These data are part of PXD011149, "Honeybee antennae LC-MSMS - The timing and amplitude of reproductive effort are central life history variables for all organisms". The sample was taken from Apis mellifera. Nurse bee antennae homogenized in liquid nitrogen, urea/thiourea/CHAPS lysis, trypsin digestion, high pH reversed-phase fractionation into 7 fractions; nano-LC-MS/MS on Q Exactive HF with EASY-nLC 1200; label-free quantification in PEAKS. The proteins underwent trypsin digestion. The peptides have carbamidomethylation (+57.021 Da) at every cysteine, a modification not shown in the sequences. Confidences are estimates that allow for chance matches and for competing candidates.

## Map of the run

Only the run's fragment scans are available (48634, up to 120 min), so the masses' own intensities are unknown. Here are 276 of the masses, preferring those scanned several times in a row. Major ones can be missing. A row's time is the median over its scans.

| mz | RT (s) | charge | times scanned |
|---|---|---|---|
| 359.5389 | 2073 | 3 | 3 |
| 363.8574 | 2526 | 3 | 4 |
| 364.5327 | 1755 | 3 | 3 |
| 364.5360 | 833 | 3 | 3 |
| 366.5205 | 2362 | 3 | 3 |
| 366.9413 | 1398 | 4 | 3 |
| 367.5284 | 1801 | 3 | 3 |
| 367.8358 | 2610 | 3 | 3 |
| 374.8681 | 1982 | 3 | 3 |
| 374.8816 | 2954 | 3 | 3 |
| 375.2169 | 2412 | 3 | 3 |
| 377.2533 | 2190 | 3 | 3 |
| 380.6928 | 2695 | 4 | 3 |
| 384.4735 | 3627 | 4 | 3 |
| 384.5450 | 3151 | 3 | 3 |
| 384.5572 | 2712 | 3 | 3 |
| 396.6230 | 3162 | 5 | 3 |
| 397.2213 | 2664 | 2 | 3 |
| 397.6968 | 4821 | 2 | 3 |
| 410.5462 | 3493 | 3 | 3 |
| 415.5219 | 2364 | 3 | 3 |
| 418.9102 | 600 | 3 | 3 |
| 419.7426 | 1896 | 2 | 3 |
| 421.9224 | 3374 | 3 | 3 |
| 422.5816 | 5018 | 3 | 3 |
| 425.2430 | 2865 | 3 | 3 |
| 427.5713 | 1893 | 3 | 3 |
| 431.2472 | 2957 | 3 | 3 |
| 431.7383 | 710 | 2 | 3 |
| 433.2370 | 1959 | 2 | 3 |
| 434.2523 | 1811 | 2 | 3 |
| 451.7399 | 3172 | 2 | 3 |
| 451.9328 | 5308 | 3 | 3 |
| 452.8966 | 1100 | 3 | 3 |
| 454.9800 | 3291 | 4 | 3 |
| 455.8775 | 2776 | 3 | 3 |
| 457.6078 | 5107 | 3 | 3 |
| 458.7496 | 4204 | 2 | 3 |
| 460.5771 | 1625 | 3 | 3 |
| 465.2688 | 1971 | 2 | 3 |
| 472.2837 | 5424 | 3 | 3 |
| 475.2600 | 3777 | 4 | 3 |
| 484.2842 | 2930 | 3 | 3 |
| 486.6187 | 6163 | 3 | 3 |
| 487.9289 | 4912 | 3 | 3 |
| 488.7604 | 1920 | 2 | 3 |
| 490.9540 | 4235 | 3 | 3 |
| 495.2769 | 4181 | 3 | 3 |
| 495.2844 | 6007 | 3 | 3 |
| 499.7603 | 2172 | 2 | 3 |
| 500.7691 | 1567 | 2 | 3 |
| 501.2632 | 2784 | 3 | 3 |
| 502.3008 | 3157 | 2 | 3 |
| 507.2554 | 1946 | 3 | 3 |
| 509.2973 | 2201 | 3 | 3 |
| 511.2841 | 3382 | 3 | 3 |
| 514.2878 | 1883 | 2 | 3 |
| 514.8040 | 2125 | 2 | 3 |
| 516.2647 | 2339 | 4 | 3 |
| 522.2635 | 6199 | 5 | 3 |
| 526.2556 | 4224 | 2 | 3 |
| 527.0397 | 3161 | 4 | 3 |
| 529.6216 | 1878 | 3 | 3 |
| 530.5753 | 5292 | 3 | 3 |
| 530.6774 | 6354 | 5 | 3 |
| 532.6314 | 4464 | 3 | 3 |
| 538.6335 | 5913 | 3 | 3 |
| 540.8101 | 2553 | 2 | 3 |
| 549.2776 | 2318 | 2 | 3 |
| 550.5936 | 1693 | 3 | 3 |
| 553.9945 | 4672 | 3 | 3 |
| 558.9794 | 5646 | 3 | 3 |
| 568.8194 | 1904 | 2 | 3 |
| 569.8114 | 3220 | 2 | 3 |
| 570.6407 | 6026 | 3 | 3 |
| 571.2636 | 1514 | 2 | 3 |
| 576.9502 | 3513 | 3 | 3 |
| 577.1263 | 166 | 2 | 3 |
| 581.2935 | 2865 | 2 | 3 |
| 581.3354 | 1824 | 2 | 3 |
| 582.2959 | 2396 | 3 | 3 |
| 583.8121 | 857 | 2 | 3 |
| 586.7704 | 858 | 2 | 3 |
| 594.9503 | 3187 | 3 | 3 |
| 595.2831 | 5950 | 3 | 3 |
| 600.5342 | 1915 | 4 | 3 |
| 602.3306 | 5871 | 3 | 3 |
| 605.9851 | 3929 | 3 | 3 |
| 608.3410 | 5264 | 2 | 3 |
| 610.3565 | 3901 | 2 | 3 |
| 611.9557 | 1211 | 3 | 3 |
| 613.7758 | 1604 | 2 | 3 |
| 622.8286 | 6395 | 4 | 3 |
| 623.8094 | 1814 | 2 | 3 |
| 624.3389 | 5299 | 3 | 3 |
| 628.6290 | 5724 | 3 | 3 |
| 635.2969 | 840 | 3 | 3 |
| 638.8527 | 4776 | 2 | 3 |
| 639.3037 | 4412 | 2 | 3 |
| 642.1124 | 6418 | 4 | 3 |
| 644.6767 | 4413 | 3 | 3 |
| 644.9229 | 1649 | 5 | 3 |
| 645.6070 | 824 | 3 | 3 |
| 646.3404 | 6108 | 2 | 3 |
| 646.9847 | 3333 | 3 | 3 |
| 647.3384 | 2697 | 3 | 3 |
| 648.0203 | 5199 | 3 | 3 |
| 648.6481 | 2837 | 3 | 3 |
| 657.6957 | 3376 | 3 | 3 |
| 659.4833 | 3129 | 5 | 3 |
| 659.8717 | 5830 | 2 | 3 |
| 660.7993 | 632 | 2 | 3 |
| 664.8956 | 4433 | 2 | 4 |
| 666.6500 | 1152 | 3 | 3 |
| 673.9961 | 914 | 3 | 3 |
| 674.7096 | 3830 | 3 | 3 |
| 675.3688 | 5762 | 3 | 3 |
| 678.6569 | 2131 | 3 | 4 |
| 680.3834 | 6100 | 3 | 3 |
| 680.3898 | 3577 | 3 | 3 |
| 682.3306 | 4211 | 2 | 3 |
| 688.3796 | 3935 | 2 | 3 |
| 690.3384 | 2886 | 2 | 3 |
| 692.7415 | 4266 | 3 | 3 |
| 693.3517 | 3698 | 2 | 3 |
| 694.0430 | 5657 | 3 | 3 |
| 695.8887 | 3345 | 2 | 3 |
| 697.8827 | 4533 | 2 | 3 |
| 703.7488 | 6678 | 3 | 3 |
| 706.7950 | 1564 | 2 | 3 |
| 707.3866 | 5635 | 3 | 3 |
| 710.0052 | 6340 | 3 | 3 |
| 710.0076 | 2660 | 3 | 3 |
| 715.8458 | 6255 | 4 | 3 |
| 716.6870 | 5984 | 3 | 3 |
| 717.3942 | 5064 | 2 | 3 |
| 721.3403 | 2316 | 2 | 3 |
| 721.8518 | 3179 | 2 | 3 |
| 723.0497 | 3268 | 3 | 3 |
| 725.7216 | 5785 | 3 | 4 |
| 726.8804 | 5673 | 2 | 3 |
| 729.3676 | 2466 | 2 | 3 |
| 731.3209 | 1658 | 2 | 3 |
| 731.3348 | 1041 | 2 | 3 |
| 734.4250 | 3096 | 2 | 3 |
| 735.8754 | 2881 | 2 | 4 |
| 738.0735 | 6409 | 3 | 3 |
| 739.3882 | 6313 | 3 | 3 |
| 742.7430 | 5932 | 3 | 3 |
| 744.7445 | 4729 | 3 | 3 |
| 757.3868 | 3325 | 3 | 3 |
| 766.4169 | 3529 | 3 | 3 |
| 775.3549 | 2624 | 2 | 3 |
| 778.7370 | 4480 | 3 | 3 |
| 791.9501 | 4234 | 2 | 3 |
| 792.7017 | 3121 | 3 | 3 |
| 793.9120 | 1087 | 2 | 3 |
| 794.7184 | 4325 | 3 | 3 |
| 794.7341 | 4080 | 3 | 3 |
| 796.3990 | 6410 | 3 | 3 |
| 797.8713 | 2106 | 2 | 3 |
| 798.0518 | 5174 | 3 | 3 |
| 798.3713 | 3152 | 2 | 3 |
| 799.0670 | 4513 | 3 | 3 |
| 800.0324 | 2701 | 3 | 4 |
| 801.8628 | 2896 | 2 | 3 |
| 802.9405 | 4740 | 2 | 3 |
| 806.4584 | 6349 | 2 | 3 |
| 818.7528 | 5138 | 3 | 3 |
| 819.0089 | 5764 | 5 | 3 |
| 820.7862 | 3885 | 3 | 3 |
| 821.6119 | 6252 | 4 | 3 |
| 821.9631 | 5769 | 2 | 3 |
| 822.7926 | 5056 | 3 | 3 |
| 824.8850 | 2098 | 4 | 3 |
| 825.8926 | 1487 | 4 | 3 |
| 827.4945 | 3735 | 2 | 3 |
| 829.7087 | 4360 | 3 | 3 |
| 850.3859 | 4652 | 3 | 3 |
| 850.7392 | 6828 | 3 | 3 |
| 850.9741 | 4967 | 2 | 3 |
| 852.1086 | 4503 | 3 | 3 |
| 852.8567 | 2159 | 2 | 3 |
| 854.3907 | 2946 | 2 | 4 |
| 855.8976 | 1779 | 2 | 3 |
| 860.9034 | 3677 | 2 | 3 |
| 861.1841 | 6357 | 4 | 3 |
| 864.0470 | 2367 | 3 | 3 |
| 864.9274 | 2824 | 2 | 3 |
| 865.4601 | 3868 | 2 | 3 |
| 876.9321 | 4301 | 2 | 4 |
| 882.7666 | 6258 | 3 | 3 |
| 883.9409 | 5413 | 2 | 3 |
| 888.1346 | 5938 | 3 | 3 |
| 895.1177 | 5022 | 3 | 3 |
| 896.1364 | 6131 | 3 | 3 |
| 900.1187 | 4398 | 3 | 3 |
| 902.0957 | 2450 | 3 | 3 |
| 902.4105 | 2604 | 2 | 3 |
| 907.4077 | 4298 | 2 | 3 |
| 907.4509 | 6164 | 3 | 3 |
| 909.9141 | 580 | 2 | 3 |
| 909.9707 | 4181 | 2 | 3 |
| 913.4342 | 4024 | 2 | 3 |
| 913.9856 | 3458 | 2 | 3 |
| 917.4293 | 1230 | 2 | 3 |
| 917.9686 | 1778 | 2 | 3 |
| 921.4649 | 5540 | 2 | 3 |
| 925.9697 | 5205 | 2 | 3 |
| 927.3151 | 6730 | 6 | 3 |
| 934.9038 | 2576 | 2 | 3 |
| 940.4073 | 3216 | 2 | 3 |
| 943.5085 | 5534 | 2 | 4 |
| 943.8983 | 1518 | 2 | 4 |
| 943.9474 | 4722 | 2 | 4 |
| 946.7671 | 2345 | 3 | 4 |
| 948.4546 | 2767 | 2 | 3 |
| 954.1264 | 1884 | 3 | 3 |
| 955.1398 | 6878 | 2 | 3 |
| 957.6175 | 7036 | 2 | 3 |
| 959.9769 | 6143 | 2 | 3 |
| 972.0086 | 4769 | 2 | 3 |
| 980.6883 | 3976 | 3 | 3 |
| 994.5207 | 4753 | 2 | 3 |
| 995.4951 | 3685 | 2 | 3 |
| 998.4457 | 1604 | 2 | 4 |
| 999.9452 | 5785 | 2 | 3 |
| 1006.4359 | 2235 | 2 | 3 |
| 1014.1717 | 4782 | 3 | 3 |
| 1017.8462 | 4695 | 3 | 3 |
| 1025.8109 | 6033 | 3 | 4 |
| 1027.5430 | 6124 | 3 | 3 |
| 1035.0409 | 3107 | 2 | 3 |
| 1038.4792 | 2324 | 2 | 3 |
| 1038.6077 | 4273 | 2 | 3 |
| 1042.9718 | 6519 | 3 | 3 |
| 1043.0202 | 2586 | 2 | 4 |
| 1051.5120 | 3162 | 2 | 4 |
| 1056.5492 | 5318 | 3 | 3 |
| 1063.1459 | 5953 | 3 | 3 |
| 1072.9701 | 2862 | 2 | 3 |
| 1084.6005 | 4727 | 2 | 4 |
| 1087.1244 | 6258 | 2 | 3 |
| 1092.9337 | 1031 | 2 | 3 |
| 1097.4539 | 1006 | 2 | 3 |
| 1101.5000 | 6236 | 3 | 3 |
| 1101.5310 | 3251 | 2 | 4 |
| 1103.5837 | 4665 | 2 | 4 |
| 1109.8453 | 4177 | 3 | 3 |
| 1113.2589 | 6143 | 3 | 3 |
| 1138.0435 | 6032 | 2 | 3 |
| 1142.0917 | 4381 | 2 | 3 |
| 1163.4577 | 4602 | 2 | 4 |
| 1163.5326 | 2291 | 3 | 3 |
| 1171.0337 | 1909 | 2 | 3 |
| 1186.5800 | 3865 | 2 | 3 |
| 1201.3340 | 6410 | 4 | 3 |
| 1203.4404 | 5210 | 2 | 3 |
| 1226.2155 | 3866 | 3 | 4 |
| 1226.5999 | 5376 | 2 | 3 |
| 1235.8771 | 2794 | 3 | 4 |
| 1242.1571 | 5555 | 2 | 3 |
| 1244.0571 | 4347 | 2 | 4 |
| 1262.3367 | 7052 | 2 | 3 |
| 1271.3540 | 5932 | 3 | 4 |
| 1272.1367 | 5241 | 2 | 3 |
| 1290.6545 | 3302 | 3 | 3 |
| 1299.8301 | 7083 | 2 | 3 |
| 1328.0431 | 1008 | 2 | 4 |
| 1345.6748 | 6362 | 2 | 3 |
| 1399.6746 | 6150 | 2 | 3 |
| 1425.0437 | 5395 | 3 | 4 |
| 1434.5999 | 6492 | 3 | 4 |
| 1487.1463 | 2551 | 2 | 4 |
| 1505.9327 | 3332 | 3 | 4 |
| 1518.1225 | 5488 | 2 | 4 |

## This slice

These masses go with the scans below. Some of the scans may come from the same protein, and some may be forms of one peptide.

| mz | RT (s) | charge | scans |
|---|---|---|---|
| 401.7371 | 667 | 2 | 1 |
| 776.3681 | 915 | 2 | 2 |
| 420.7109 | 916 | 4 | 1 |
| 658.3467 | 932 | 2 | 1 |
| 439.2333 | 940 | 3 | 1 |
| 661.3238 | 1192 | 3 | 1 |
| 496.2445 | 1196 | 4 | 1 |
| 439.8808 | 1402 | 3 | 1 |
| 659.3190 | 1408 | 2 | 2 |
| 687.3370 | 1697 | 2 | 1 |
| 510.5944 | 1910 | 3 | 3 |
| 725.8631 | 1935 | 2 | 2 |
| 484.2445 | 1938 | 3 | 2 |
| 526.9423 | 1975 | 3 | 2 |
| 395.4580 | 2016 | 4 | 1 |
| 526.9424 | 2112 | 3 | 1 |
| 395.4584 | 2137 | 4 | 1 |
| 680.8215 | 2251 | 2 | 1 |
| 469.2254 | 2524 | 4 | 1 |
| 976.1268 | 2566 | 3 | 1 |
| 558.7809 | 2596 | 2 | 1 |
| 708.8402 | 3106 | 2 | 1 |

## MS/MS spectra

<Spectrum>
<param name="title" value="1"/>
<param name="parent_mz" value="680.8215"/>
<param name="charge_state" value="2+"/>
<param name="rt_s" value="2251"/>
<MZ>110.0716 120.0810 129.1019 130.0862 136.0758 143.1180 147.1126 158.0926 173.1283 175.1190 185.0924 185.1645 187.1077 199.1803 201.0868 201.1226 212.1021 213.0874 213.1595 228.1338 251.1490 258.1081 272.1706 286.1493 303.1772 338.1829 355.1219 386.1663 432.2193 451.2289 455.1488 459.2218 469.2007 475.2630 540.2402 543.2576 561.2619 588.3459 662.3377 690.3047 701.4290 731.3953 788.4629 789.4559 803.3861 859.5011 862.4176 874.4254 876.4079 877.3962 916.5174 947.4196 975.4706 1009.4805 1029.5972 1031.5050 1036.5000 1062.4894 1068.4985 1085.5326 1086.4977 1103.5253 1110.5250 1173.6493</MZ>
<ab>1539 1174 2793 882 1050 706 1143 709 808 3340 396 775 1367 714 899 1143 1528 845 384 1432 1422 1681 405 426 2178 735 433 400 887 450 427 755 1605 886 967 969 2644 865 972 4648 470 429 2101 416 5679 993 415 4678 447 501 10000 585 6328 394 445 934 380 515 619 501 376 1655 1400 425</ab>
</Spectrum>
Annotated peaks: y1 +R at 175.1190, y2 +Q at 303.1772, y3 +E at 432.2193, y4 +E at 561.2619, y5 +E at 690.3047, y6 +L at 803.3861, y7 +A at 874.4254, y8 +T at 975.4706, y9 +Q at 1103.5253, b2 +[Carbamyl]-DV at 258.1081, b3 +Q at 386.1663, y1-NH3 at 158.0926, y2-NH3 at 286.1493, y9-NH3 at 1086.4977, b4-H2O at 469.2007, b5-H2O at 540.2402, internal VQ at 228.1338
Assignment: [Carbamyl]-DVQTALEEEQR
Est. probability: 80%
From: Myosin heavy chain, muscle isoform X18 (LOC409843, A0A7M7MLV4), if the peptide is right

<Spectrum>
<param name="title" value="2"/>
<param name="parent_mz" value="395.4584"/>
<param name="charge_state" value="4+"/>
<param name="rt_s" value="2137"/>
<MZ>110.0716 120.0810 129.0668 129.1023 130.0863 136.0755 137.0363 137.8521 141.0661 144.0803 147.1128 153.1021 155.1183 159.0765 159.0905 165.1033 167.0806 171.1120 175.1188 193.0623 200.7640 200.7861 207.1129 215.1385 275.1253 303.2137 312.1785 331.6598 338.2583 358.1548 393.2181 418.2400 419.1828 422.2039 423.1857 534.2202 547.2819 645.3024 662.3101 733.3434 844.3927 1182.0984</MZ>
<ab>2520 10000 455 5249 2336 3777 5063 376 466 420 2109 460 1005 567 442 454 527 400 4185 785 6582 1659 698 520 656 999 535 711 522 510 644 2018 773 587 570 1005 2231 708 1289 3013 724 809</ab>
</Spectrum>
Annotated peaks: y1 +K at 147.1128, y2 +R at 303.2137, y3 +D at 418.2400, y4 +E at 547.2819, y5 +D at 662.3101, y5^2 at 331.6598, y6 +A at 733.3434, y1-H2O at 129.1023, y1-NH3 at 130.0863, y7-H2O^2 at 422.2039, imm F at 120.0810
Assignment: IKELSFQADEDRK
Est. probability: 99%
From: Myosin heavy chain, muscle isoform X18 (LOC409843, A0A7M7MLV4)

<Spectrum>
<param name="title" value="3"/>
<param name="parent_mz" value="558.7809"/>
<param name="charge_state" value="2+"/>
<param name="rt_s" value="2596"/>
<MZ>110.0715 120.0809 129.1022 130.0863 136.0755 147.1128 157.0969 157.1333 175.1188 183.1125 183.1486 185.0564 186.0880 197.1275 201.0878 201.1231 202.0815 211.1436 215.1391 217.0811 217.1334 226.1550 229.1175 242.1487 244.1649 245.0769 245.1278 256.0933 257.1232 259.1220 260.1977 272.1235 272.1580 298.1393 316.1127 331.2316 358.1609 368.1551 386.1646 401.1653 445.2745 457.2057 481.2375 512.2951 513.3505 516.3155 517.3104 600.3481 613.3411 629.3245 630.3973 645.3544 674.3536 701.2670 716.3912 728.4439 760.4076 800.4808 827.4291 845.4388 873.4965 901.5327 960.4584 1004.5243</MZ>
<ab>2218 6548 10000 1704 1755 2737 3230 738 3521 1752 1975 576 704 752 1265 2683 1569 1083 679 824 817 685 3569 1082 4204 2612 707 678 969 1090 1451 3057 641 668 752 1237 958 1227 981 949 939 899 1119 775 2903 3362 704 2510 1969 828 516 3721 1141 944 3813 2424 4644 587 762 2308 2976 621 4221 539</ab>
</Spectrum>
Annotated peaks: y1 +K at 147.1128, y2 +L at 260.1977, y3 +A at 331.2316, y4 +N at 445.2745, y5 +A at 516.3155, y6 +E at 645.3544, y7 +A at 716.3912, y8 +E at 845.4388, y9 +D at 960.4584, b1 +[Carbamyl]-L at 157.0969, b2 +D at 272.1235, b3 +E at 401.1653, y1-NH3 at 130.0863, y8-H2O at 827.4291, a1 at 129.1022, internal ANA at 257.1232, internal DEA at 316.1127, internal AEAN at 386.1646
Assignment: [Carbamyl]-LDEAEANALK
Est. probability: 85%
From: Myosin heavy chain, muscle isoform X18 (LOC409843, A0A7M7MLV4)

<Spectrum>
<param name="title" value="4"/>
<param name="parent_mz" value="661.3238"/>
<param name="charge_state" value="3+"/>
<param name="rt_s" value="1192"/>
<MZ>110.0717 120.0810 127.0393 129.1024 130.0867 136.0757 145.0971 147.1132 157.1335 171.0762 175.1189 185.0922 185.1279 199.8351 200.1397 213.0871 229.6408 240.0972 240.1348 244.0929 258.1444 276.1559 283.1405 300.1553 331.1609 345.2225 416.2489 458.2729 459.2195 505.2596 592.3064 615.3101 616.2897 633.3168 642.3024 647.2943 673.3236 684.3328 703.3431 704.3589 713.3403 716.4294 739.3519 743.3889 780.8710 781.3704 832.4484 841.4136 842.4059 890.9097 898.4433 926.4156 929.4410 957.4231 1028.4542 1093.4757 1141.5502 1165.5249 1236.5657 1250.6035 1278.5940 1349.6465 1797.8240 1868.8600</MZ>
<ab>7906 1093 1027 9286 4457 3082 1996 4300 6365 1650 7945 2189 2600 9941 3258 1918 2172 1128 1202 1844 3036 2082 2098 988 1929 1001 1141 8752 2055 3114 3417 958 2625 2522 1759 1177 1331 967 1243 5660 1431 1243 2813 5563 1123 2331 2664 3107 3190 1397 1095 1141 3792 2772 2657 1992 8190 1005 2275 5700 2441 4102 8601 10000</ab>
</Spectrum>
Annotated peaks: y1 +K at 147.1132, y2 +E at 276.1559, y4 +TQ at 505.2596, y5 +Q at 633.3168, y6 +A at 704.3589, y7 +H at 841.4136, y15 at 1797.8240, y16 +A at 1868.8600, b2 +LA at 185.1279, b3 +D at 300.1553, b10 at 1141.5502, b11 +H at 1278.5940, b12 +A at 1349.6465, b13^2 +Q at 739.3519, y1-H2O at 129.1024, y1-NH3 at 130.0867, y2-H2O at 258.1444, y5-H2O at 615.3101, y5-NH3 at 616.2897, y15-NH3^2 at 890.9097, y16-NH3^2 at 926.4156, b14-H2O^2 at 780.8710, b14-NH3^2 at 781.3704, a2 at 157.1335, a11 at 1250.6035, internal QD at 244.0929, imm H at 110.0717
Assignment: LADELRAEQDHAQTQEK
Est. probability: 99%
From: Myosin heavy chain, muscle isoform X18 (LOC409843, A0A7M7MLV4)

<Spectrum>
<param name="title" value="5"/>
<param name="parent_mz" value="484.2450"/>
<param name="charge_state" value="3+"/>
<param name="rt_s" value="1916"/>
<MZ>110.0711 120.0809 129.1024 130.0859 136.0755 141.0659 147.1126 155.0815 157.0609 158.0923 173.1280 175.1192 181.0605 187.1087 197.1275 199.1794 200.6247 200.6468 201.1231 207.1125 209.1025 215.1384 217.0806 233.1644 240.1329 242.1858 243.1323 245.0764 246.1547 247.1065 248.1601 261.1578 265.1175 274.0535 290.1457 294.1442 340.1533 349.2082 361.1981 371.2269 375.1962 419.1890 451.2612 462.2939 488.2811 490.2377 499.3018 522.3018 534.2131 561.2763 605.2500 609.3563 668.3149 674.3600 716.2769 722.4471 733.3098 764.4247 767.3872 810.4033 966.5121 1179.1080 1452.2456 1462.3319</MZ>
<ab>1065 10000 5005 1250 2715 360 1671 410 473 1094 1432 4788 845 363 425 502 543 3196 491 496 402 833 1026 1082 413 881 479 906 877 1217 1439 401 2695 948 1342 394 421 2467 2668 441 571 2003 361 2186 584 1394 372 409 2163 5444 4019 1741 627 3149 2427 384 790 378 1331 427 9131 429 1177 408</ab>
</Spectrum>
Against scan 2, the neutral mass is about 128.09 Da lighter. Shifted by that mass: that scan's y2 to 175.1192 (y1 here), y3 to 290.1457 (y2 here), y4 to 419.1890 (y3 here), y5 to 534.2131 (y4 here), y6 to 605.2500 (y5 here).
Annotated peaks: y1 +R at 175.1192, y2 +D at 290.1457, y3 +E at 419.1890, y4 +D at 534.2131, y5 +A at 605.2500, y6 +Q at 733.3098, b2 +IK at 242.1858, b3 +E at 371.2269, y1-NH3 at 158.0923, y6-NH3 at 716.2769, imm F at 120.0809
Assignment: IKELSFQADEDR
Est. probability: 99%
From: Myosin heavy chain, muscle isoform X18 (LOC409843, A0A7M7MLV4)

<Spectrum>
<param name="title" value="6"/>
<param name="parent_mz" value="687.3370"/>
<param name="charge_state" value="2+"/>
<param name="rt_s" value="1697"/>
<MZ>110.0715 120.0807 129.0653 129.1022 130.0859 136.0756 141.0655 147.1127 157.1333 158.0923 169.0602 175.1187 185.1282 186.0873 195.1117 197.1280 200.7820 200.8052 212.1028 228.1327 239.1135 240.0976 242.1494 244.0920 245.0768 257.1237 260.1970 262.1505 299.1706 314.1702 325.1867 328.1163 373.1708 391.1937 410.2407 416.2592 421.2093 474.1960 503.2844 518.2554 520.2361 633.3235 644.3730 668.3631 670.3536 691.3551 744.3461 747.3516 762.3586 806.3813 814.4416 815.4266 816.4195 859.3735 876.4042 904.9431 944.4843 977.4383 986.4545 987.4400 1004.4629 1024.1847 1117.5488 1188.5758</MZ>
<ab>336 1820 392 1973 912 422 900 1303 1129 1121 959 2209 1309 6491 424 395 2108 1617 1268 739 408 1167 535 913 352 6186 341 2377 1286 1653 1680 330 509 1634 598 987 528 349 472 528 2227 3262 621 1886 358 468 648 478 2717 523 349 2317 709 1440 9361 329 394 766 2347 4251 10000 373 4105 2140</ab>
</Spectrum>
Annotated peaks: y1 +R at 175.1187, y2 +S at 262.1505, y3 +E at 391.1937, y4 +E at 520.2361, y5 +L at 633.3235, y6 +E at 762.3586, y7 +N at 876.4042, y8 +Q at 1004.4629, y9 +L at 1117.5488, y10 +A at 1188.5758, b2 +AN at 186.0873, b3 +A at 257.1237, y6-H2O at 744.3461, y6-NH3^2 at 373.1708, y7-NH3 at 859.3735, y8-H2O at 986.4545, y8-NH3 at 987.4400, b2-NH3 at 169.0602, b3-H2O at 239.1135, b3-NH3 at 240.0976, a2 at 158.0923, internal AL-CO at 157.1333, internal AL at 185.1282, internal LQ at 242.1494, internal NE at 244.0920, internal NAL at 299.1706
Assignment: ANALQNELEESR
Est. probability: 99%
From: Myosin heavy chain, muscle isoform X18 (LOC409843, A0A7M7MLV4)

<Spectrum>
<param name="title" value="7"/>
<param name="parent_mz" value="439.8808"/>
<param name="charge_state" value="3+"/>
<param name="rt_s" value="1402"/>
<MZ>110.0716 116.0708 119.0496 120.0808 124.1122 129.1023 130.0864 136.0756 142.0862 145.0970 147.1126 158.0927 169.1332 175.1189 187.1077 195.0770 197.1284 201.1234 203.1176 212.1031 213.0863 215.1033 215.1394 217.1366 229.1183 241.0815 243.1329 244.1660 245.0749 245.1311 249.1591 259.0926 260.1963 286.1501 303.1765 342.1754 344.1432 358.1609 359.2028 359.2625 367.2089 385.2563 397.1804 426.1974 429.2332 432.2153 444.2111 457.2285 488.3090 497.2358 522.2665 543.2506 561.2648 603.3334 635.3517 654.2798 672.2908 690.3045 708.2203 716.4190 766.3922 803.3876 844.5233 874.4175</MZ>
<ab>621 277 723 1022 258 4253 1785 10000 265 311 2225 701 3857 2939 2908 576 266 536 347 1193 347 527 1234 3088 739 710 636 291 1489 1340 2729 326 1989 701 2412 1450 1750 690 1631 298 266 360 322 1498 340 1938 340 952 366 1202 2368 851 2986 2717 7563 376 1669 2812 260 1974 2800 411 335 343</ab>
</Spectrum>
Annotated peaks: y1 +R at 175.1189, y2 +Q at 303.1765, y3 +E at 432.2153, y4 +E at 561.2648, y5 +E at 690.3045, y6 +L at 803.3876, y7 +A at 874.4175, b2 +DV at 215.1033, b4 +QT at 444.2111, y1-NH3 at 158.0927, y2-NH3 at 286.1501, y4-H2O at 543.2506, y5-H2O at 672.2908, b4-H2O at 426.1974, b5-H2O at 497.2358, a2 at 187.1077
Assignment: DVQTALEEEQR
Est. probability: 99%
From: Myosin heavy chain, muscle isoform X18 (LOC409843, A0A7M7MLV4)

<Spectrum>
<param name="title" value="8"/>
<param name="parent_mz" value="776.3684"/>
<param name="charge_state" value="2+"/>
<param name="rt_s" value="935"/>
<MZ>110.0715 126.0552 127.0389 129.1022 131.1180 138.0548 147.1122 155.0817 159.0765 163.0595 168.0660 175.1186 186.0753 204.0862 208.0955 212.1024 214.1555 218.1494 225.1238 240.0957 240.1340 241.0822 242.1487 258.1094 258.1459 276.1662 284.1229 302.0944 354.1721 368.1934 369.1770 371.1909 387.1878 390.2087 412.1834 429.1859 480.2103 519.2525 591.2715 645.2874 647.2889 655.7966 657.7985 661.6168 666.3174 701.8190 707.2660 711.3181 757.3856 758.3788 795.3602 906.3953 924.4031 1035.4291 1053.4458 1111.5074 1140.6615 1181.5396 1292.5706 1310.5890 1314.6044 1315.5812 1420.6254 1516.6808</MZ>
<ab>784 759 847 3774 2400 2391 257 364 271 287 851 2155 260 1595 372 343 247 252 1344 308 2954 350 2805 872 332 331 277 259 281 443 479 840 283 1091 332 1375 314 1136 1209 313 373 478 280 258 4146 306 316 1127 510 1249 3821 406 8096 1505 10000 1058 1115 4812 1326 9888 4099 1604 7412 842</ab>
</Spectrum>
Annotated peaks: y1 +R at 175.1186, y2 +T at 276.1662, y3 +N at 390.2087, y4 +E at 519.2525, y5 +F at 666.3174, y6 +E at 795.3602, y7 +E at 924.4031, y8 +E at 1053.4458, y9 +K at 1181.5396, y9^2 at 591.2715, y10 +E at 1310.5890, y10^2 at 655.7966, b2 +IQ at 242.1487, b3 +E at 371.1909, y7-H2O at 906.3953, y8-H2O at 1035.4291, y10-H2O at 1292.5706, y10-NH3^2 at 647.2889, y11-H2O at 1420.6254, y11-NH3^2 at 711.3181, b2-NH3 at 225.1238, a2 at 214.1555, internal QE-H2O at 240.0957, internal EK-H2O at 240.1340, internal QE at 258.1094, internal EK at 258.1459, internal EKE-H2O at 369.1770, internal EKE at 387.1878
Assignment: IQEKEEEFENTR
Est. probability: 99%
From: Myosin heavy chain, muscle isoform X18 (LOC409843, A0A7M7MLV4)

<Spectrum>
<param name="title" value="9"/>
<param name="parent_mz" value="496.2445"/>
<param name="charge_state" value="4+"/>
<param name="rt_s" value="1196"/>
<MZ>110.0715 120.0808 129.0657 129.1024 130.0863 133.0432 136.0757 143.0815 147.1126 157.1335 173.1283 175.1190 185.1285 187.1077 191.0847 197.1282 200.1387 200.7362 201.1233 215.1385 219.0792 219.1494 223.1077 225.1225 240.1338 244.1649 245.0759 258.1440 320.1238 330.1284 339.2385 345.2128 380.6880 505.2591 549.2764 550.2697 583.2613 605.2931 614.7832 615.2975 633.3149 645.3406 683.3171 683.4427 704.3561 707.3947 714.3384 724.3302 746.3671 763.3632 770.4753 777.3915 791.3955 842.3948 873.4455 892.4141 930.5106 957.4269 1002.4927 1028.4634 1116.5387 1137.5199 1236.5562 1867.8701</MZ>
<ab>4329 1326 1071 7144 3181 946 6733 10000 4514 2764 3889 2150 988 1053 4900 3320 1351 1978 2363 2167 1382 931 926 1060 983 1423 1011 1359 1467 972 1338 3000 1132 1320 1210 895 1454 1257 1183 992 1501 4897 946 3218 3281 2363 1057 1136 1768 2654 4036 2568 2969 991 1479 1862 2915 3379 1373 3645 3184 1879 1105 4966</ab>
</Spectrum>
Same neutral mass as scan 4, in a different charge state and at about the same time. Recurring here: scan 4's b2, y1, y4, y5 and y6.
Annotated peaks: y1 +K at 147.1126, y4 +TQE at 505.2591, y5 +Q at 633.3149, y6 +A at 704.3561, y13^2 at 777.3915, b2 +LA at 185.1285, y1-H2O at 129.1024, y1-NH3 at 130.0863, y2-H2O at 258.1440, a2 at 157.1335, imm H at 110.0715
Assignment: LADELRAEQDHAQTQEK
Est. probability: 90%
From: Myosin heavy chain, muscle isoform X18 (LOC409843, A0A7M7MLV4)

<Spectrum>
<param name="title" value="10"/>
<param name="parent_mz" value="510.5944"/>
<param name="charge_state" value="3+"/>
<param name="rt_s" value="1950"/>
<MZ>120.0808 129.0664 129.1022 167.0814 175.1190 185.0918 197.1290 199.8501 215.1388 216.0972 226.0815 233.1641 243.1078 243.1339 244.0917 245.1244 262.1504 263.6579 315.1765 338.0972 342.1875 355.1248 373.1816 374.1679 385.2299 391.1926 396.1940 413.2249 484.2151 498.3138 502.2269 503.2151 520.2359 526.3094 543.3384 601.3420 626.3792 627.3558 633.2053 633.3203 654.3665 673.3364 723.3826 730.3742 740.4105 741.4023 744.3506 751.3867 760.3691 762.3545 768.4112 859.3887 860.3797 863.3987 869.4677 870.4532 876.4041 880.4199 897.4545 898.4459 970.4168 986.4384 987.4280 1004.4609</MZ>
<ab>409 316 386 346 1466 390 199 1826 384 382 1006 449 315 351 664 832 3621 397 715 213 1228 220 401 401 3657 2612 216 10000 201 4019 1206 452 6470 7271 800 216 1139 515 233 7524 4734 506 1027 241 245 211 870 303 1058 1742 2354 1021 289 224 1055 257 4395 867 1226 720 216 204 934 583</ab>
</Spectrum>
Against scan 6, this peptide measures about 156.10 Da heavier. Shared peaks include that scan's y1, y2, y3, y4, y5, y6, y7 and y8. Moved by the same mass: that scan's b2 to 342.1875 (b3 here), b3 to 413.2249 (b4 here).
Annotated peaks: y1 +R at 175.1190, y2 +S at 262.1504, y3 +E at 391.1926, y4 +E at 520.2359, y5 +L at 633.3203, y6 +E at 762.3545, y7 +N at 876.4041, y8 +Q at 1004.4609, b3 +RAN at 342.1875, b4 +A at 413.2249, b5 +L at 526.3094, b5^2 at 263.6579, b6 +Q at 654.3665, b7 +N at 768.4112, b8 +E at 897.4545, y2-NH3 at 245.1244, y3-H2O at 373.1816, y3-NH3 at 374.1679, y4-H2O at 502.2269, y6-H2O at 744.3506, y8-NH3 at 987.4280, b4-NH3 at 396.1940, b7-NH3 at 751.3867, b8-NH3 at 880.4199, a4 at 385.2299, a5 at 498.3138, a7 at 740.4105, internal EL-CO at 215.1388, internal NE-CO at 216.0972, internal NE-H2O at 226.0815, internal QN at 243.1078, internal EL at 243.1339, internal NE at 244.0917
Assignment: RANALQNELEESR
Est. probability: 99%
From: Myosin heavy chain, muscle isoform X18 (LOC409843, A0A7M7MLV4)

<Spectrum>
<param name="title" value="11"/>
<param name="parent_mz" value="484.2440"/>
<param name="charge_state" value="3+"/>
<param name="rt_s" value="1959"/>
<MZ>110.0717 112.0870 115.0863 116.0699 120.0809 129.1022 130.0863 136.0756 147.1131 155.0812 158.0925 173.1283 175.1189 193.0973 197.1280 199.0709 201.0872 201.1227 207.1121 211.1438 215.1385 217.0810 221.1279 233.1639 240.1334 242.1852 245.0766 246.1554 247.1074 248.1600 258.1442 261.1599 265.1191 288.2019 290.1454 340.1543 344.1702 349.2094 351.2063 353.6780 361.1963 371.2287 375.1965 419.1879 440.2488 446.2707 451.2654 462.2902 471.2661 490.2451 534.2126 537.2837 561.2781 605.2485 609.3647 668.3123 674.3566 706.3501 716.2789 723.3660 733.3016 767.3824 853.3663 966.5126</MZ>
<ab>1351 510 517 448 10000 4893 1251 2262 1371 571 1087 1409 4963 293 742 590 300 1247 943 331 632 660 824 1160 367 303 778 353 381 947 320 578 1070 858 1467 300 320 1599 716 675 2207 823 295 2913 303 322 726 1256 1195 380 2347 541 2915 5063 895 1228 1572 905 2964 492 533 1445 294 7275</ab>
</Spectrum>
Same precursor as scan 5. Shared peaks include scan 5's b2, b3, y1, y2, y3, y4, y5 and y6.
Annotated peaks: y1 +R at 175.1189, y2 +D at 290.1454, y3 +E at 419.1879, y4 +D at 534.2126, y5 +A at 605.2485, y6 +Q at 733.3016, b2 +IK at 242.1852, b3 +E at 371.2287, y1-NH3 at 158.0925, y6-NH3 at 716.2789, imm R-NH3 at 112.0870, imm F at 120.0809
Assignment: IKELSFQADEDR
Est. probability: 98%
From: Myosin heavy chain, muscle isoform X18 (LOC409843, A0A7M7MLV4)

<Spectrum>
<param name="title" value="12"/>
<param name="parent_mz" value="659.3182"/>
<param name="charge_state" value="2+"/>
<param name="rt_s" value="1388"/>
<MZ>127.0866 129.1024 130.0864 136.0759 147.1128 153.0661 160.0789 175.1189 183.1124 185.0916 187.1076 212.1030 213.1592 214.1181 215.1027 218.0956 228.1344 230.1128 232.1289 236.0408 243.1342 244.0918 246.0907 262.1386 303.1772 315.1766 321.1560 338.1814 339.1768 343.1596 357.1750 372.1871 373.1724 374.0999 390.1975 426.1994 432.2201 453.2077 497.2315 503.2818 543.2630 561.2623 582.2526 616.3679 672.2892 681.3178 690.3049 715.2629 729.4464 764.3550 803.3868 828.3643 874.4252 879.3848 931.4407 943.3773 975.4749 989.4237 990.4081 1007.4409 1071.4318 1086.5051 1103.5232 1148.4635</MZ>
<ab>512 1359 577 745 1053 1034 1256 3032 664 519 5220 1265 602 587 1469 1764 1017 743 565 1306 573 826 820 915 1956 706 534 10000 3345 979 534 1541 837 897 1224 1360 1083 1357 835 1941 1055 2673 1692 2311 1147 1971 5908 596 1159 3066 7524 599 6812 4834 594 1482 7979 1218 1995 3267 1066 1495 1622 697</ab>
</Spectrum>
Same neutral mass as scan 7, at another charge and at about the same time. Shared peaks include that scan's b2, y1, y2, y3, y4, y5, y6 and y7.
Annotated peaks: y1 +R at 175.1189, y2 +Q at 303.1772, y3 +E at 432.2201, y4 +E at 561.2623, y5 +E at 690.3049, y6 +L at 803.3868, y7 +A at 874.4252, y8 +T at 975.4749, y9 +Q at 1103.5232, b2 +DV at 215.1027, b3 +Q at 343.1596, y5-H2O at 672.2892, y9-NH3 at 1086.5051, b4-H2O at 426.1994, b5-H2O at 497.2315, a2 at 187.1076, internal QT-H2O at 212.1030, internal VQ at 228.1344, internal QT at 230.1128, internal LE at 243.1342
Assignment: DVQTALEEEQR
Est. probability: 99%
From: Myosin heavy chain, muscle isoform X18 (LOC409843, A0A7M7MLV4)
Likely interfering peptide: NMQDM[Oxidation]VEDYR, charge 2, m/z 658.77; its peaks: b2 at 246.0907, y2 at 338.1814, y3 at 453.2077, y4 at 582.2526, y5 at 681.3178, y7 at 943.3773

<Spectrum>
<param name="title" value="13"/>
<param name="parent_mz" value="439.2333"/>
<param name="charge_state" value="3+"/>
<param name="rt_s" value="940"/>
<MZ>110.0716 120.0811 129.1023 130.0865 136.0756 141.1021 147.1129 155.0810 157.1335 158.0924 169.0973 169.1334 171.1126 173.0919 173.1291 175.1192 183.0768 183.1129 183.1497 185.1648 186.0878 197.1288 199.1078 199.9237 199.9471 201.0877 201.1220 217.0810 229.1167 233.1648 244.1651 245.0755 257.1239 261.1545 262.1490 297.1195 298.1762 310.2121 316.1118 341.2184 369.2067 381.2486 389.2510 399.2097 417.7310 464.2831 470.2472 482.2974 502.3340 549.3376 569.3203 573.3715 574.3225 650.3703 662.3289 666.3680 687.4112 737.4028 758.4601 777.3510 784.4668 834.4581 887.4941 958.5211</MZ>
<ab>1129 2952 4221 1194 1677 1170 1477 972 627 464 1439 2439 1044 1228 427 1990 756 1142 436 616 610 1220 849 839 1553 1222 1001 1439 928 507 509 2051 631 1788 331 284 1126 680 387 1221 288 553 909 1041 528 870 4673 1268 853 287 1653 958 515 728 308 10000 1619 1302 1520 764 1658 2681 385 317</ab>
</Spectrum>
Annotated peaks: y1 +K at 147.1129, y3 +GG at 261.1545, y4 +K at 389.2510, y5 +L at 502.3340, y6 +A at 573.3715, y7 +N at 687.4112, y8 +A at 758.4601, y9 +E at 887.4941, y10 +A at 958.5211, b2 +LD at 229.1167, y1-H2O at 129.1023, y1-NH3 at 130.0865, a2 at 201.1220
Assignment: LDEAEANALKGGK
Est. probability: 99%
From: Myosin heavy chain, muscle isoform X18 (LOC409843, A0A7M7MLV4)
Likely interfering peptide: TPVLAPAPVAHSR, charge 3, m/z 439.25; its peaks: y1 at 175.1192, b2 at 199.1078, y2 at 262.1490, b3 at 298.1762, y3 at 399.2097, y4 at 470.2472, b5 at 482.2974, y6 at 666.3680, y7 at 737.4028, y8 at 834.4581

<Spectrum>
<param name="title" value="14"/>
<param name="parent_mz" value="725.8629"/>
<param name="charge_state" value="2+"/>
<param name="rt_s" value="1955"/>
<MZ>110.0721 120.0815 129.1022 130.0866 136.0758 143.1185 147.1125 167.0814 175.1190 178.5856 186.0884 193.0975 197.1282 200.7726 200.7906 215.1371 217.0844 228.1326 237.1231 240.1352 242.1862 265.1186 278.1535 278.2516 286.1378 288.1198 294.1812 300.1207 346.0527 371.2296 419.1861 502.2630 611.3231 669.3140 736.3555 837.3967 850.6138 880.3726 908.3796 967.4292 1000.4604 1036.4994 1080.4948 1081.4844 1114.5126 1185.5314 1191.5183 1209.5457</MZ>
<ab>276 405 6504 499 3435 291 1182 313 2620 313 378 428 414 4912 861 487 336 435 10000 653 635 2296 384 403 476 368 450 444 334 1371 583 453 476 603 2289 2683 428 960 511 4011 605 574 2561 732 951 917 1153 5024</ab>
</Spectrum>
Same neutral mass as scan 11, at another charge and at about the same time. The peaks in common include scan 11's b2, b3, y1 and y3.
Annotated peaks: y1 +R at 175.1190, y3 +ED at 419.1861, y7 at 880.3726, y8 +S at 967.4292, y9 +L at 1080.4948, y10 +E at 1209.5457, y11^2 +K at 669.3140, b2 +IK at 242.1862, b3 +E at 371.2296, y10-H2O at 1191.5183, imm F at 120.0815
Assignment: IKELSFQADEDR
Est. probability: 99%
From: Myosin heavy chain, muscle isoform X18 (LOC409843, A0A7M7MLV4)

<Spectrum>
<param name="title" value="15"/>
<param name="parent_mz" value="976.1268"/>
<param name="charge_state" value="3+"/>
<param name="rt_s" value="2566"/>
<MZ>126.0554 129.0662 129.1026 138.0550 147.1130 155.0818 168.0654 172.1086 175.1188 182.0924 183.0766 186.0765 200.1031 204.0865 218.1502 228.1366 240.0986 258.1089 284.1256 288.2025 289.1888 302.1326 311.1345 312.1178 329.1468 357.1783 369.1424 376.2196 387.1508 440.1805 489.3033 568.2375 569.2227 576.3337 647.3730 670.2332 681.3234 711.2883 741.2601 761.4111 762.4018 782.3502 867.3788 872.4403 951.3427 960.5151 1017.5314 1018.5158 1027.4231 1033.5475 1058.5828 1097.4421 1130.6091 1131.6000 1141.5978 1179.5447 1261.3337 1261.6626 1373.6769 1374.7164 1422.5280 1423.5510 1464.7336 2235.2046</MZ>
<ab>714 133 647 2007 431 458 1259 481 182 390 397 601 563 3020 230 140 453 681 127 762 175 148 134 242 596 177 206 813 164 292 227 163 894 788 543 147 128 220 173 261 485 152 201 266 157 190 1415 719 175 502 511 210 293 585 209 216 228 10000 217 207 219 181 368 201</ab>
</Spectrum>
Annotated peaks: y1 +K at 147.1130, y2 +A at 218.1502, y3 +A at 289.1888, y4 +S at 376.2196, y5 +I at 489.3033, y6 +S at 576.3337, y7 +A at 647.3730, y8 +N at 761.4111, y10 +AQ at 960.5151, y11 +G at 1017.5314, y12 +L at 1130.6091, y17^2 at 872.4403, b2 +QA at 200.1031, b3 +E at 329.1468, y1-H2O at 129.1026, b2-H2O at 182.0924, b2-NH3 at 183.0766, b3-H2O at 311.1345, b3-NH3 at 312.1178, b4-NH3 at 440.1805, b5-H2O at 568.2375, b5-NH3 at 569.2227, b6-H2O at 681.3234, b8-H2O at 867.3788, b9-H2O at 1027.4231, b12-H2O^2 at 711.2883, a2 at 172.1086, internal LNE at 357.1783, internal EQE-H2O at 369.1424, internal EQE at 387.1508
Assignment: QAEQELADCHEQLNELGAQNASISAAK at M+1
Est. probability: 80%
Other contenders: QAEQELADCHEQ[Deamidated]LNELGAQNASISAAK, 10%; QAEQELADCHEQLN[Deamidated]ELGAQNASISAAK, 5%
Deamidation and a 13C precursor both add about 1 Da.
From: Myosin heavy chain, muscle isoform X18 (LOC409843, A0A7M7MLV4)

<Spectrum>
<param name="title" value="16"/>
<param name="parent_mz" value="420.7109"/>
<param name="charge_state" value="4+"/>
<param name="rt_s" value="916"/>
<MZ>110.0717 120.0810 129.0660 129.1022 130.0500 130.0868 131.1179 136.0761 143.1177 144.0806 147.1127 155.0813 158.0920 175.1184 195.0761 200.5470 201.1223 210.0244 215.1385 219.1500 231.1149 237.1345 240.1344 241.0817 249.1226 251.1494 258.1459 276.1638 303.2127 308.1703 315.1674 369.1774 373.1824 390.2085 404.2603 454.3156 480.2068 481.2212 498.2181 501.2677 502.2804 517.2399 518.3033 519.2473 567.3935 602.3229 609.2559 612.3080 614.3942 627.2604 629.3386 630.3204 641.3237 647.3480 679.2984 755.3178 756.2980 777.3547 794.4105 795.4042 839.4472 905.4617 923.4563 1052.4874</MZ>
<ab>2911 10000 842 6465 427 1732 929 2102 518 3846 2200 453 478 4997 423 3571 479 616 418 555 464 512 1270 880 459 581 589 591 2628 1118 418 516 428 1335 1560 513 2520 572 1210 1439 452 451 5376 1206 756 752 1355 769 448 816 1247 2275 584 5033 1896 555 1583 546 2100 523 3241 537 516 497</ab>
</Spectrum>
Compared with scan 8, the neutral mass is about 128.09 Da heavier. Shifted by that mass: scan 8's y1 to 303.2127 (y2 here), y2 to 404.2603 (y3 here), y3 to 518.3033 (y4 here), y4 to 647.3480 (y5 here), y5 to 794.4105 (y6 here).
Annotated peaks: y1 +K at 147.1127, y2 +R at 303.2127, y3 +T at 404.2603, y4 +N at 518.3033, y5 +E at 647.3480, y6 +F at 794.4105, y7 +E at 923.4563, y8 +E at 1052.4874, b8^2 at 517.2399, y1-H2O at 129.1022, y1-NH3 at 130.0868, y5-H2O at 629.3386, y5-NH3 at 630.3204, y5-H2O^2 at 315.1674, imm F at 120.0810
Assignment: IQEKEEEFENTRK
Est. probability: 99%
From: Myosin heavy chain, muscle isoform X18 (LOC409843, A0A7M7MLV4)

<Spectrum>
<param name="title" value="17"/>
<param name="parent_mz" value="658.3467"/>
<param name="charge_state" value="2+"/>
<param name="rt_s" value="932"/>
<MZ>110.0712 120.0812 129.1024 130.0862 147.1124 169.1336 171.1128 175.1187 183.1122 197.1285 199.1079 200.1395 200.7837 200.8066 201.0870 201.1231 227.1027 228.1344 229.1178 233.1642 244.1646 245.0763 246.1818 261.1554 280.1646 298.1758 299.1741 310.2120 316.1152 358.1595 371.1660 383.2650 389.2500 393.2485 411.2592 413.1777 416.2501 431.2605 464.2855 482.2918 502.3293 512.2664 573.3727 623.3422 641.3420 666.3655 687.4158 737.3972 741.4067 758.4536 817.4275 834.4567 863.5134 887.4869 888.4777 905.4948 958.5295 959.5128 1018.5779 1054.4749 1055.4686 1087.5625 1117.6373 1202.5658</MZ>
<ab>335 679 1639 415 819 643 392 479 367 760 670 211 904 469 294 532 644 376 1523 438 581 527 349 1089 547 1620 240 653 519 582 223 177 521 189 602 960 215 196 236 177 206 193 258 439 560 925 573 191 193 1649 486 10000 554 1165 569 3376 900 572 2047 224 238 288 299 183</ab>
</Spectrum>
The same neutral mass as scan 13, at another charge and at about the same time. The peaks in common include scan 13's y3, y4, y5, y6, y7, y8, y9 and y10.
Annotated peaks: y1 +K at 147.1124, y3 +GG at 261.1554, y4 +K at 389.2500, y5 +L at 502.3293, y6 +A at 573.3727, y7 +N at 687.4158, y8 +A at 758.4536, y9 +E at 887.4869, y10 +A at 958.5295, y11 +E at 1087.5625, b2 +LD at 229.1178, b3 +E at 358.1595, y1-H2O at 129.1024, y1-NH3 at 130.0862, a2 at 201.1231, internal DEA at 316.1152
Assignment: LDEAEANALKGGK
Est. probability: 99%
From: Myosin heavy chain, muscle isoform X18 (LOC409843, A0A7M7MLV4)
Likely interfering peptide: TPVLAPAPVAHSR, charge 2, m/z 658.38; its peaks: y1 at 175.1187, b2 at 199.1079, b3 at 298.1758, b4 at 411.2592, y6 at 666.3655, y8 at 834.4567, y9 at 905.4948, y10 at 1018.5779

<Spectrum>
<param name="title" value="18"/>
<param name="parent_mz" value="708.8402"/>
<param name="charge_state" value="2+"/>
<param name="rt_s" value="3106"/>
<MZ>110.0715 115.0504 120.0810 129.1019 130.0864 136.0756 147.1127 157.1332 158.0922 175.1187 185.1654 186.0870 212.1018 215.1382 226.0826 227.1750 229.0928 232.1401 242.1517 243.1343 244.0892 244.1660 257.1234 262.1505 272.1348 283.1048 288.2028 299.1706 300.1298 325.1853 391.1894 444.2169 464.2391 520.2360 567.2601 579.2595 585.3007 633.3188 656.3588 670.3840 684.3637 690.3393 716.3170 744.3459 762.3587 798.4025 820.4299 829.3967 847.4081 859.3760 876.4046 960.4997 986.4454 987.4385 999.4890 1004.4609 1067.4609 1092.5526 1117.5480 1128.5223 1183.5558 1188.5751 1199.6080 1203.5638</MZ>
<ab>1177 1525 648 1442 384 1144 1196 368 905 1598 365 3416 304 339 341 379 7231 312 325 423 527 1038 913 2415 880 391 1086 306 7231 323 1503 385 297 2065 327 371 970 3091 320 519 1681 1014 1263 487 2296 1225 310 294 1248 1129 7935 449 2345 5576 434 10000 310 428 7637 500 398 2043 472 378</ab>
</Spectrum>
Compared with scan 6, the neutral mass is about 43.01 Da heavier. Shared peaks include scan 6's y3, y4, y5, y6, y7, y8, y9 and y10. Shifted by that mass: scan 6's b2 to 229.0928, b3 to 300.1298.
Annotated peaks: y1 +R at 175.1187, y2 +S at 262.1505, y3 +E at 391.1894, y4 +E at 520.2360, y5 +L at 633.3188, y6 +E at 762.3587, y7 +N at 876.4046, y8 +Q at 1004.4609, y9 +L at 1117.5480, y10 +A at 1188.5751, b1 +[Carbamyl]-A at 115.0504, b2 +N at 229.0928, b3 +A at 300.1298, y1-NH3 at 158.0922, y6-H2O at 744.3459, y7-NH3 at 859.3760, y8-H2O at 986.4454, y8-NH3 at 987.4385, b3-NH3 at 283.1048, a3 at 272.1348, internal NA at 186.0870, internal EL-CO at 215.1382, internal LQ at 242.1517, internal EL at 243.1343, internal NAL at 299.1706
Assignment: [Carbamyl]-ANALQNELEESR
Est. probability: 85%
From: Myosin heavy chain, muscle isoform X18 (LOC409843, A0A7M7MLV4)

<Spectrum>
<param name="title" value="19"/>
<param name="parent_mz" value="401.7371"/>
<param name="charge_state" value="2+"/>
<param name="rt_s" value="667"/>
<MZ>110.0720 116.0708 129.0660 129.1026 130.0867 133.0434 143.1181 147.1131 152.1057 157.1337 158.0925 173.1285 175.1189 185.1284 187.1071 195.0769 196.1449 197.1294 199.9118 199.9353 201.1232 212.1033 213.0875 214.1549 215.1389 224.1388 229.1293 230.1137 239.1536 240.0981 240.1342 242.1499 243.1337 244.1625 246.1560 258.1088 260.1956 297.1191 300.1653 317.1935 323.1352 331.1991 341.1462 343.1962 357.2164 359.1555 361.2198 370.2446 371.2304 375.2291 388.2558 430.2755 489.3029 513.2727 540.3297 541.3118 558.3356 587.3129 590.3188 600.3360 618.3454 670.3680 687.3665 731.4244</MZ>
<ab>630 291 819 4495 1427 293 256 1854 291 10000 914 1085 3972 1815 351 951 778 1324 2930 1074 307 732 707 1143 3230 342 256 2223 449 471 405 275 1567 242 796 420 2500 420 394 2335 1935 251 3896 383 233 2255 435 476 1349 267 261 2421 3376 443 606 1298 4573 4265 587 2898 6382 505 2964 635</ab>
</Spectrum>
Annotated peaks: y1 +K at 147.1131, y2 +I at 260.1956, y3 +Q at 388.2558, y4 +T at 489.3029, y5 +E at 618.3454, y6 +L at 731.4244, b2 +AL at 185.1284, y1-H2O at 129.1026, y1-NH3 at 130.0867, y3-H2O at 370.2446, y3-NH3 at 371.2304, y5-H2O at 600.3360, y6-H2O^2 at 357.2164, a2 at 157.1337, internal ETQ-H2O at 341.1462, internal TQI at 343.1962, internal ETQ at 359.1555
Assignment: ALETQIK
Est. probability: 99%
From: Myosin heavy chain, muscle isoform X18 (LOC409843, A0A7M7MLV4)

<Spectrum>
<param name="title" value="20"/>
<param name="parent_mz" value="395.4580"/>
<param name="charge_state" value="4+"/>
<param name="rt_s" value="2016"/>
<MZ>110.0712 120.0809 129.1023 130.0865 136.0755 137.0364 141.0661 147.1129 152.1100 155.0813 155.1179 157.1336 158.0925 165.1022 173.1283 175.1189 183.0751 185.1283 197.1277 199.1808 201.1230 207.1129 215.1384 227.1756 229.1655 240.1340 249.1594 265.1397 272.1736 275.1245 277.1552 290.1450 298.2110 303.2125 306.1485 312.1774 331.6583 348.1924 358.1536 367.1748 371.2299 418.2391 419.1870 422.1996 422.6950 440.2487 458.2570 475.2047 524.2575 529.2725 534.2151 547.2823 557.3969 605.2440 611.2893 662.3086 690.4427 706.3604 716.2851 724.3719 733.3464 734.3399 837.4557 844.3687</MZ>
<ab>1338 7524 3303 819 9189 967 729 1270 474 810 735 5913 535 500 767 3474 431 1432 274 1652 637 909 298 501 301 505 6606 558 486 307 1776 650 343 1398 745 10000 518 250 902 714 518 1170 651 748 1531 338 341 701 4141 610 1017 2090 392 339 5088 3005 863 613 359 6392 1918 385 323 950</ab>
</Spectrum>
Same precursor as scan 2, but 2 min earlier. Recurring here: scan 2's y1, y2, y3, y4, y5, y5^2 and y6.
Annotated peaks: y1 +K at 147.1129, y2 +R at 303.2125, y2^2 at 152.1100, y3 +D at 418.2391, y4 +E at 547.2823, y5 +D at 662.3086, y5^2 at 331.6583, y6 +A at 733.3464, y6^2 at 367.1748, b3 +IKE at 371.2299, y1-H2O at 129.1023, y1-NH3 at 130.0865, y4-H2O at 529.2725, y4-H2O^2 at 265.1397, y7-NH3 at 844.3687, y7-H2O^2 at 422.1996, y7-NH3^2 at 422.6950, internal LSF at 348.1924, internal KELS at 458.2570, imm F at 120.0809
Assignment: IKELSFQADEDRK
Est. probability: 98%
From: Myosin heavy chain, muscle isoform X18 (LOC409843, A0A7M7MLV4)

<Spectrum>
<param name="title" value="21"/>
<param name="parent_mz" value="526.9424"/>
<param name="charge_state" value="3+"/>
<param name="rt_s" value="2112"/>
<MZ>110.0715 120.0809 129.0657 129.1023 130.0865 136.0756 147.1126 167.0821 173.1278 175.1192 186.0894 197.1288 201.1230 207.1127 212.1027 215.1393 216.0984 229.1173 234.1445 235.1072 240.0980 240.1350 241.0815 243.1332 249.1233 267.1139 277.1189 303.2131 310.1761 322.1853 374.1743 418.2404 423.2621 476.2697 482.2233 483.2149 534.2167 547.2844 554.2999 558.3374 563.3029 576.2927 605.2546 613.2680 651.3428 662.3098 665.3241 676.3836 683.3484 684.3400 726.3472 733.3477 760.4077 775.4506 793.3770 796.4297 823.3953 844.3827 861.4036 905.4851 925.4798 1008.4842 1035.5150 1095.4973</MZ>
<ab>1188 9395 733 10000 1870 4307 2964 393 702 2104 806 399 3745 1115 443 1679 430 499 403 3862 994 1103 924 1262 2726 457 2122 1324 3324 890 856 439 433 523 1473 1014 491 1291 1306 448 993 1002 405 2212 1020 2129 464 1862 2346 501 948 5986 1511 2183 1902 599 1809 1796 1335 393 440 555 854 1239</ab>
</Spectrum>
The same neutral mass as scan 2, at another charge and at about the same time. Shared peaks include scan 2's y1, y2, y3, y4, y5 and y6.
Annotated peaks: y1 +K at 147.1126, y2 +R at 303.2131, y3 +D at 418.2404, y4 +E at 547.2844, y5 +D at 662.3098, y6 +A at 733.3477, y7 +Q at 861.4036, y9 +SF at 1095.4973, y1-H2O at 129.1023, y1-NH3 at 130.0865, y7-NH3 at 844.3827, b4-NH3^2 at 234.1445, imm F at 120.0809
Assignment: IKELSFQADEDRK
Est. probability: 98%
From: Myosin heavy chain, muscle isoform X18 (LOC409843, A0A7M7MLV4)

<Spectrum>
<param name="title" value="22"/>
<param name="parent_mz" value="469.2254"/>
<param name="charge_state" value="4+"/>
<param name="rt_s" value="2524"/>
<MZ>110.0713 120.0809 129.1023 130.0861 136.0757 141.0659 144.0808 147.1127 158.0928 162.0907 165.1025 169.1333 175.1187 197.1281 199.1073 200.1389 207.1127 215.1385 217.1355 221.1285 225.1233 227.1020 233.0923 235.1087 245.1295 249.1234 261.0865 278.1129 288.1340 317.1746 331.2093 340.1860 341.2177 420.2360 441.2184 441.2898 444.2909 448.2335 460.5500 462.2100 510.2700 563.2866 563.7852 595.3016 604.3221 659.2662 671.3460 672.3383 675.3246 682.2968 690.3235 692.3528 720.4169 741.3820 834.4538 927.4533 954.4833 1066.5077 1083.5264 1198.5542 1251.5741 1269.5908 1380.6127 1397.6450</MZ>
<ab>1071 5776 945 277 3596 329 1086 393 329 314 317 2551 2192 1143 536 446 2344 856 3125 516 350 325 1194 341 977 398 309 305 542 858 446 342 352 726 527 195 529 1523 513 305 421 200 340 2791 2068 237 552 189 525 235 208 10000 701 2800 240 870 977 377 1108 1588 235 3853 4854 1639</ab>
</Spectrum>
Annotated peaks: y1 +R at 175.1187, y3 +HE at 441.2184, y6^2 +RKN at 420.2360, y7 +D at 954.4833, y8 +E at 1083.5264, y9 +D at 1198.5542, y10 +A at 1269.5908, y11 +Q at 1397.6450, y1-NH3 at 158.0928, y8-NH3 at 1066.5077, y10-H2O at 1251.5741, y11-NH3 at 1380.6127, y11-H2O^2 at 690.3235, b2-H2O at 225.1233, a2 at 215.1385, imm H at 110.0713, imm F at 120.0809
Assignment: ELSFQADEDRKNHER
Est. probability: 99%
From: Myosin heavy chain, muscle isoform X18 (LOC409843, A0A7M7MLV4)
Likely interfering peptide: YNPTWHCIVGR, charge 3, m/z 468.23; its peaks: b2 at 278.1129, y3 at 331.2093, y4 at 444.2909, y5 at 604.3221, y6 at 741.3820, y7 at 927.4533

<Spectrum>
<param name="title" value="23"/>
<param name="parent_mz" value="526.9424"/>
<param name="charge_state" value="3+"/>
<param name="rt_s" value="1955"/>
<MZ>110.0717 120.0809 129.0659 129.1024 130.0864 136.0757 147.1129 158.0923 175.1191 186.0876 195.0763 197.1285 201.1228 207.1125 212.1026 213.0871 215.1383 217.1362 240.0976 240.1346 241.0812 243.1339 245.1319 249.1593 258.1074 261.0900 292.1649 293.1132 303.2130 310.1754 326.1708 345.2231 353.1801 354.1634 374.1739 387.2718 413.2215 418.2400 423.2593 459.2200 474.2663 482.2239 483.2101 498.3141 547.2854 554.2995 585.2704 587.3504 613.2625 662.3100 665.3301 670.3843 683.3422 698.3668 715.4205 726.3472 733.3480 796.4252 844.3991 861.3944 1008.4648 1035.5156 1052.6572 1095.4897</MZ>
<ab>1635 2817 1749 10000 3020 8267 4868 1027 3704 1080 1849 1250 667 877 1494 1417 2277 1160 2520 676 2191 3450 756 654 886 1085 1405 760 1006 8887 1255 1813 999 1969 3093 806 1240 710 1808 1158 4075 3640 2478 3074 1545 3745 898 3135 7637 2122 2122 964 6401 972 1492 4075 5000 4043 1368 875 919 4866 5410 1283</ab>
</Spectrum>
The same precursor as scan 21, but 3 min earlier. Recurring here: that scan's y1, y2, y3, y4, y5, y6, y7 and y9.
Annotated peaks: y1 +K at 147.1129, y2 +R at 303.2130, y3 +D at 418.2400, y4 +E at 547.2854, y5 +D at 662.3100, y6 +A at 733.3480, y7 +Q at 861.3944, y8 +F at 1008.4648, y9 +S at 1095.4897, y1-H2O at 129.1024, y1-NH3 at 130.0864, imm F at 120.0809
Assignment: IKELSFQADEDRK
Est. probability: 98%
From: Myosin heavy chain, muscle isoform X18 (LOC409843, A0A7M7MLV4)

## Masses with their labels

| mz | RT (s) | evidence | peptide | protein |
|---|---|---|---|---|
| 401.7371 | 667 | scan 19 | ALETQIK | Myosin heavy chain, muscle isoform X18 (A0A7M7MLV4) |
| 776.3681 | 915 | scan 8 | IQEKEEEFENTR | Myosin heavy chain, muscle isoform X18 (A0A7M7MLV4) |
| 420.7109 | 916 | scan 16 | IQEKEEEFENTRK | Myosin heavy chain, muscle isoform X18 (A0A7M7MLV4) |
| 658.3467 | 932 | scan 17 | LDEAEANALKGGK | Myosin heavy chain, muscle isoform X18 (A0A7M7MLV4) |
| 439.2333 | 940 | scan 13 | LDEAEANALKGGK | Myosin heavy chain, muscle isoform X18 (A0A7M7MLV4) |
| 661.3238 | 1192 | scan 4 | LADELRAEQDHAQTQEK | Myosin heavy chain, muscle isoform X18 (A0A7M7MLV4) |
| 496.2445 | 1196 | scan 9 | LADELRAEQDHAQTQEK | Myosin heavy chain, muscle isoform X18 (A0A7M7MLV4) |
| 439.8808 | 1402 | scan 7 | DVQTALEEEQR | Myosin heavy chain, muscle isoform X18 (A0A7M7MLV4) |
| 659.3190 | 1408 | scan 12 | DVQTALEEEQR | Myosin heavy chain, muscle isoform X18 (A0A7M7MLV4) |
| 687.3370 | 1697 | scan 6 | ANALQNELEESR | Myosin heavy chain, muscle isoform X18 (A0A7M7MLV4) |
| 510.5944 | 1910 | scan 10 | RANALQNELEESR | Myosin heavy chain, muscle isoform X18 (A0A7M7MLV4) |
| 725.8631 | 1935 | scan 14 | IKELSFQADEDR | Myosin heavy chain, muscle isoform X18 (A0A7M7MLV4) |
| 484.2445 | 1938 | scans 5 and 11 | IKELSFQADEDR | Myosin heavy chain, muscle isoform X18 (A0A7M7MLV4) |
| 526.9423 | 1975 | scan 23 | IKELSFQADEDRK | Myosin heavy chain, muscle isoform X18 (A0A7M7MLV4) |
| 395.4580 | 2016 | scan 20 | IKELSFQADEDRK | Myosin heavy chain, muscle isoform X18 (A0A7M7MLV4) |
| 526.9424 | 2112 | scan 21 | IKELSFQADEDRK | Myosin heavy chain, muscle isoform X18 (A0A7M7MLV4) |
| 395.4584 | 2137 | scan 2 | IKELSFQADEDRK | Myosin heavy chain, muscle isoform X18 (A0A7M7MLV4) |
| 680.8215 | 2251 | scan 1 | [Carbamyl]-DVQTALEEEQR (uncertain) | Myosin heavy chain, muscle isoform X18 (A0A7M7MLV4), if the peptide is right |
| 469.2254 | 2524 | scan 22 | ELSFQADEDRKNHER | Myosin heavy chain, muscle isoform X18 (A0A7M7MLV4) |
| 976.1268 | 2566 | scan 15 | QAEQELADCHEQLNELGAQNASISAAK at M+1 (uncertain) | Myosin heavy chain, muscle isoform X18 (A0A7M7MLV4) |
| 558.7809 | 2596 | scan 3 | [Carbamyl]-LDEAEANALK | Myosin heavy chain, muscle isoform X18 (A0A7M7MLV4) |
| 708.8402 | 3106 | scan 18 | [Carbamyl]-ANALQNELEESR | Myosin heavy chain, muscle isoform X18 (A0A7M7MLV4) |

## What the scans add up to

- Scans 2, 3, 4, 5, 6, 7, 8, 9, 10, 11, 12, 13, 14, 15, 16, 17, 18, 19, 20, 21, 22 and 23: 13 peptides of Myosin heavy chain, muscle isoform X18 (LOC409843, A0A7M7MLV4). These scans cover residues 1579-1591, 1655-1665, 1680-1692, 1704-1730, 1768-1784, 1788-1794, 1800-1812 and 1850-1866 of its 1966 residues. Scan 1 may belong here too.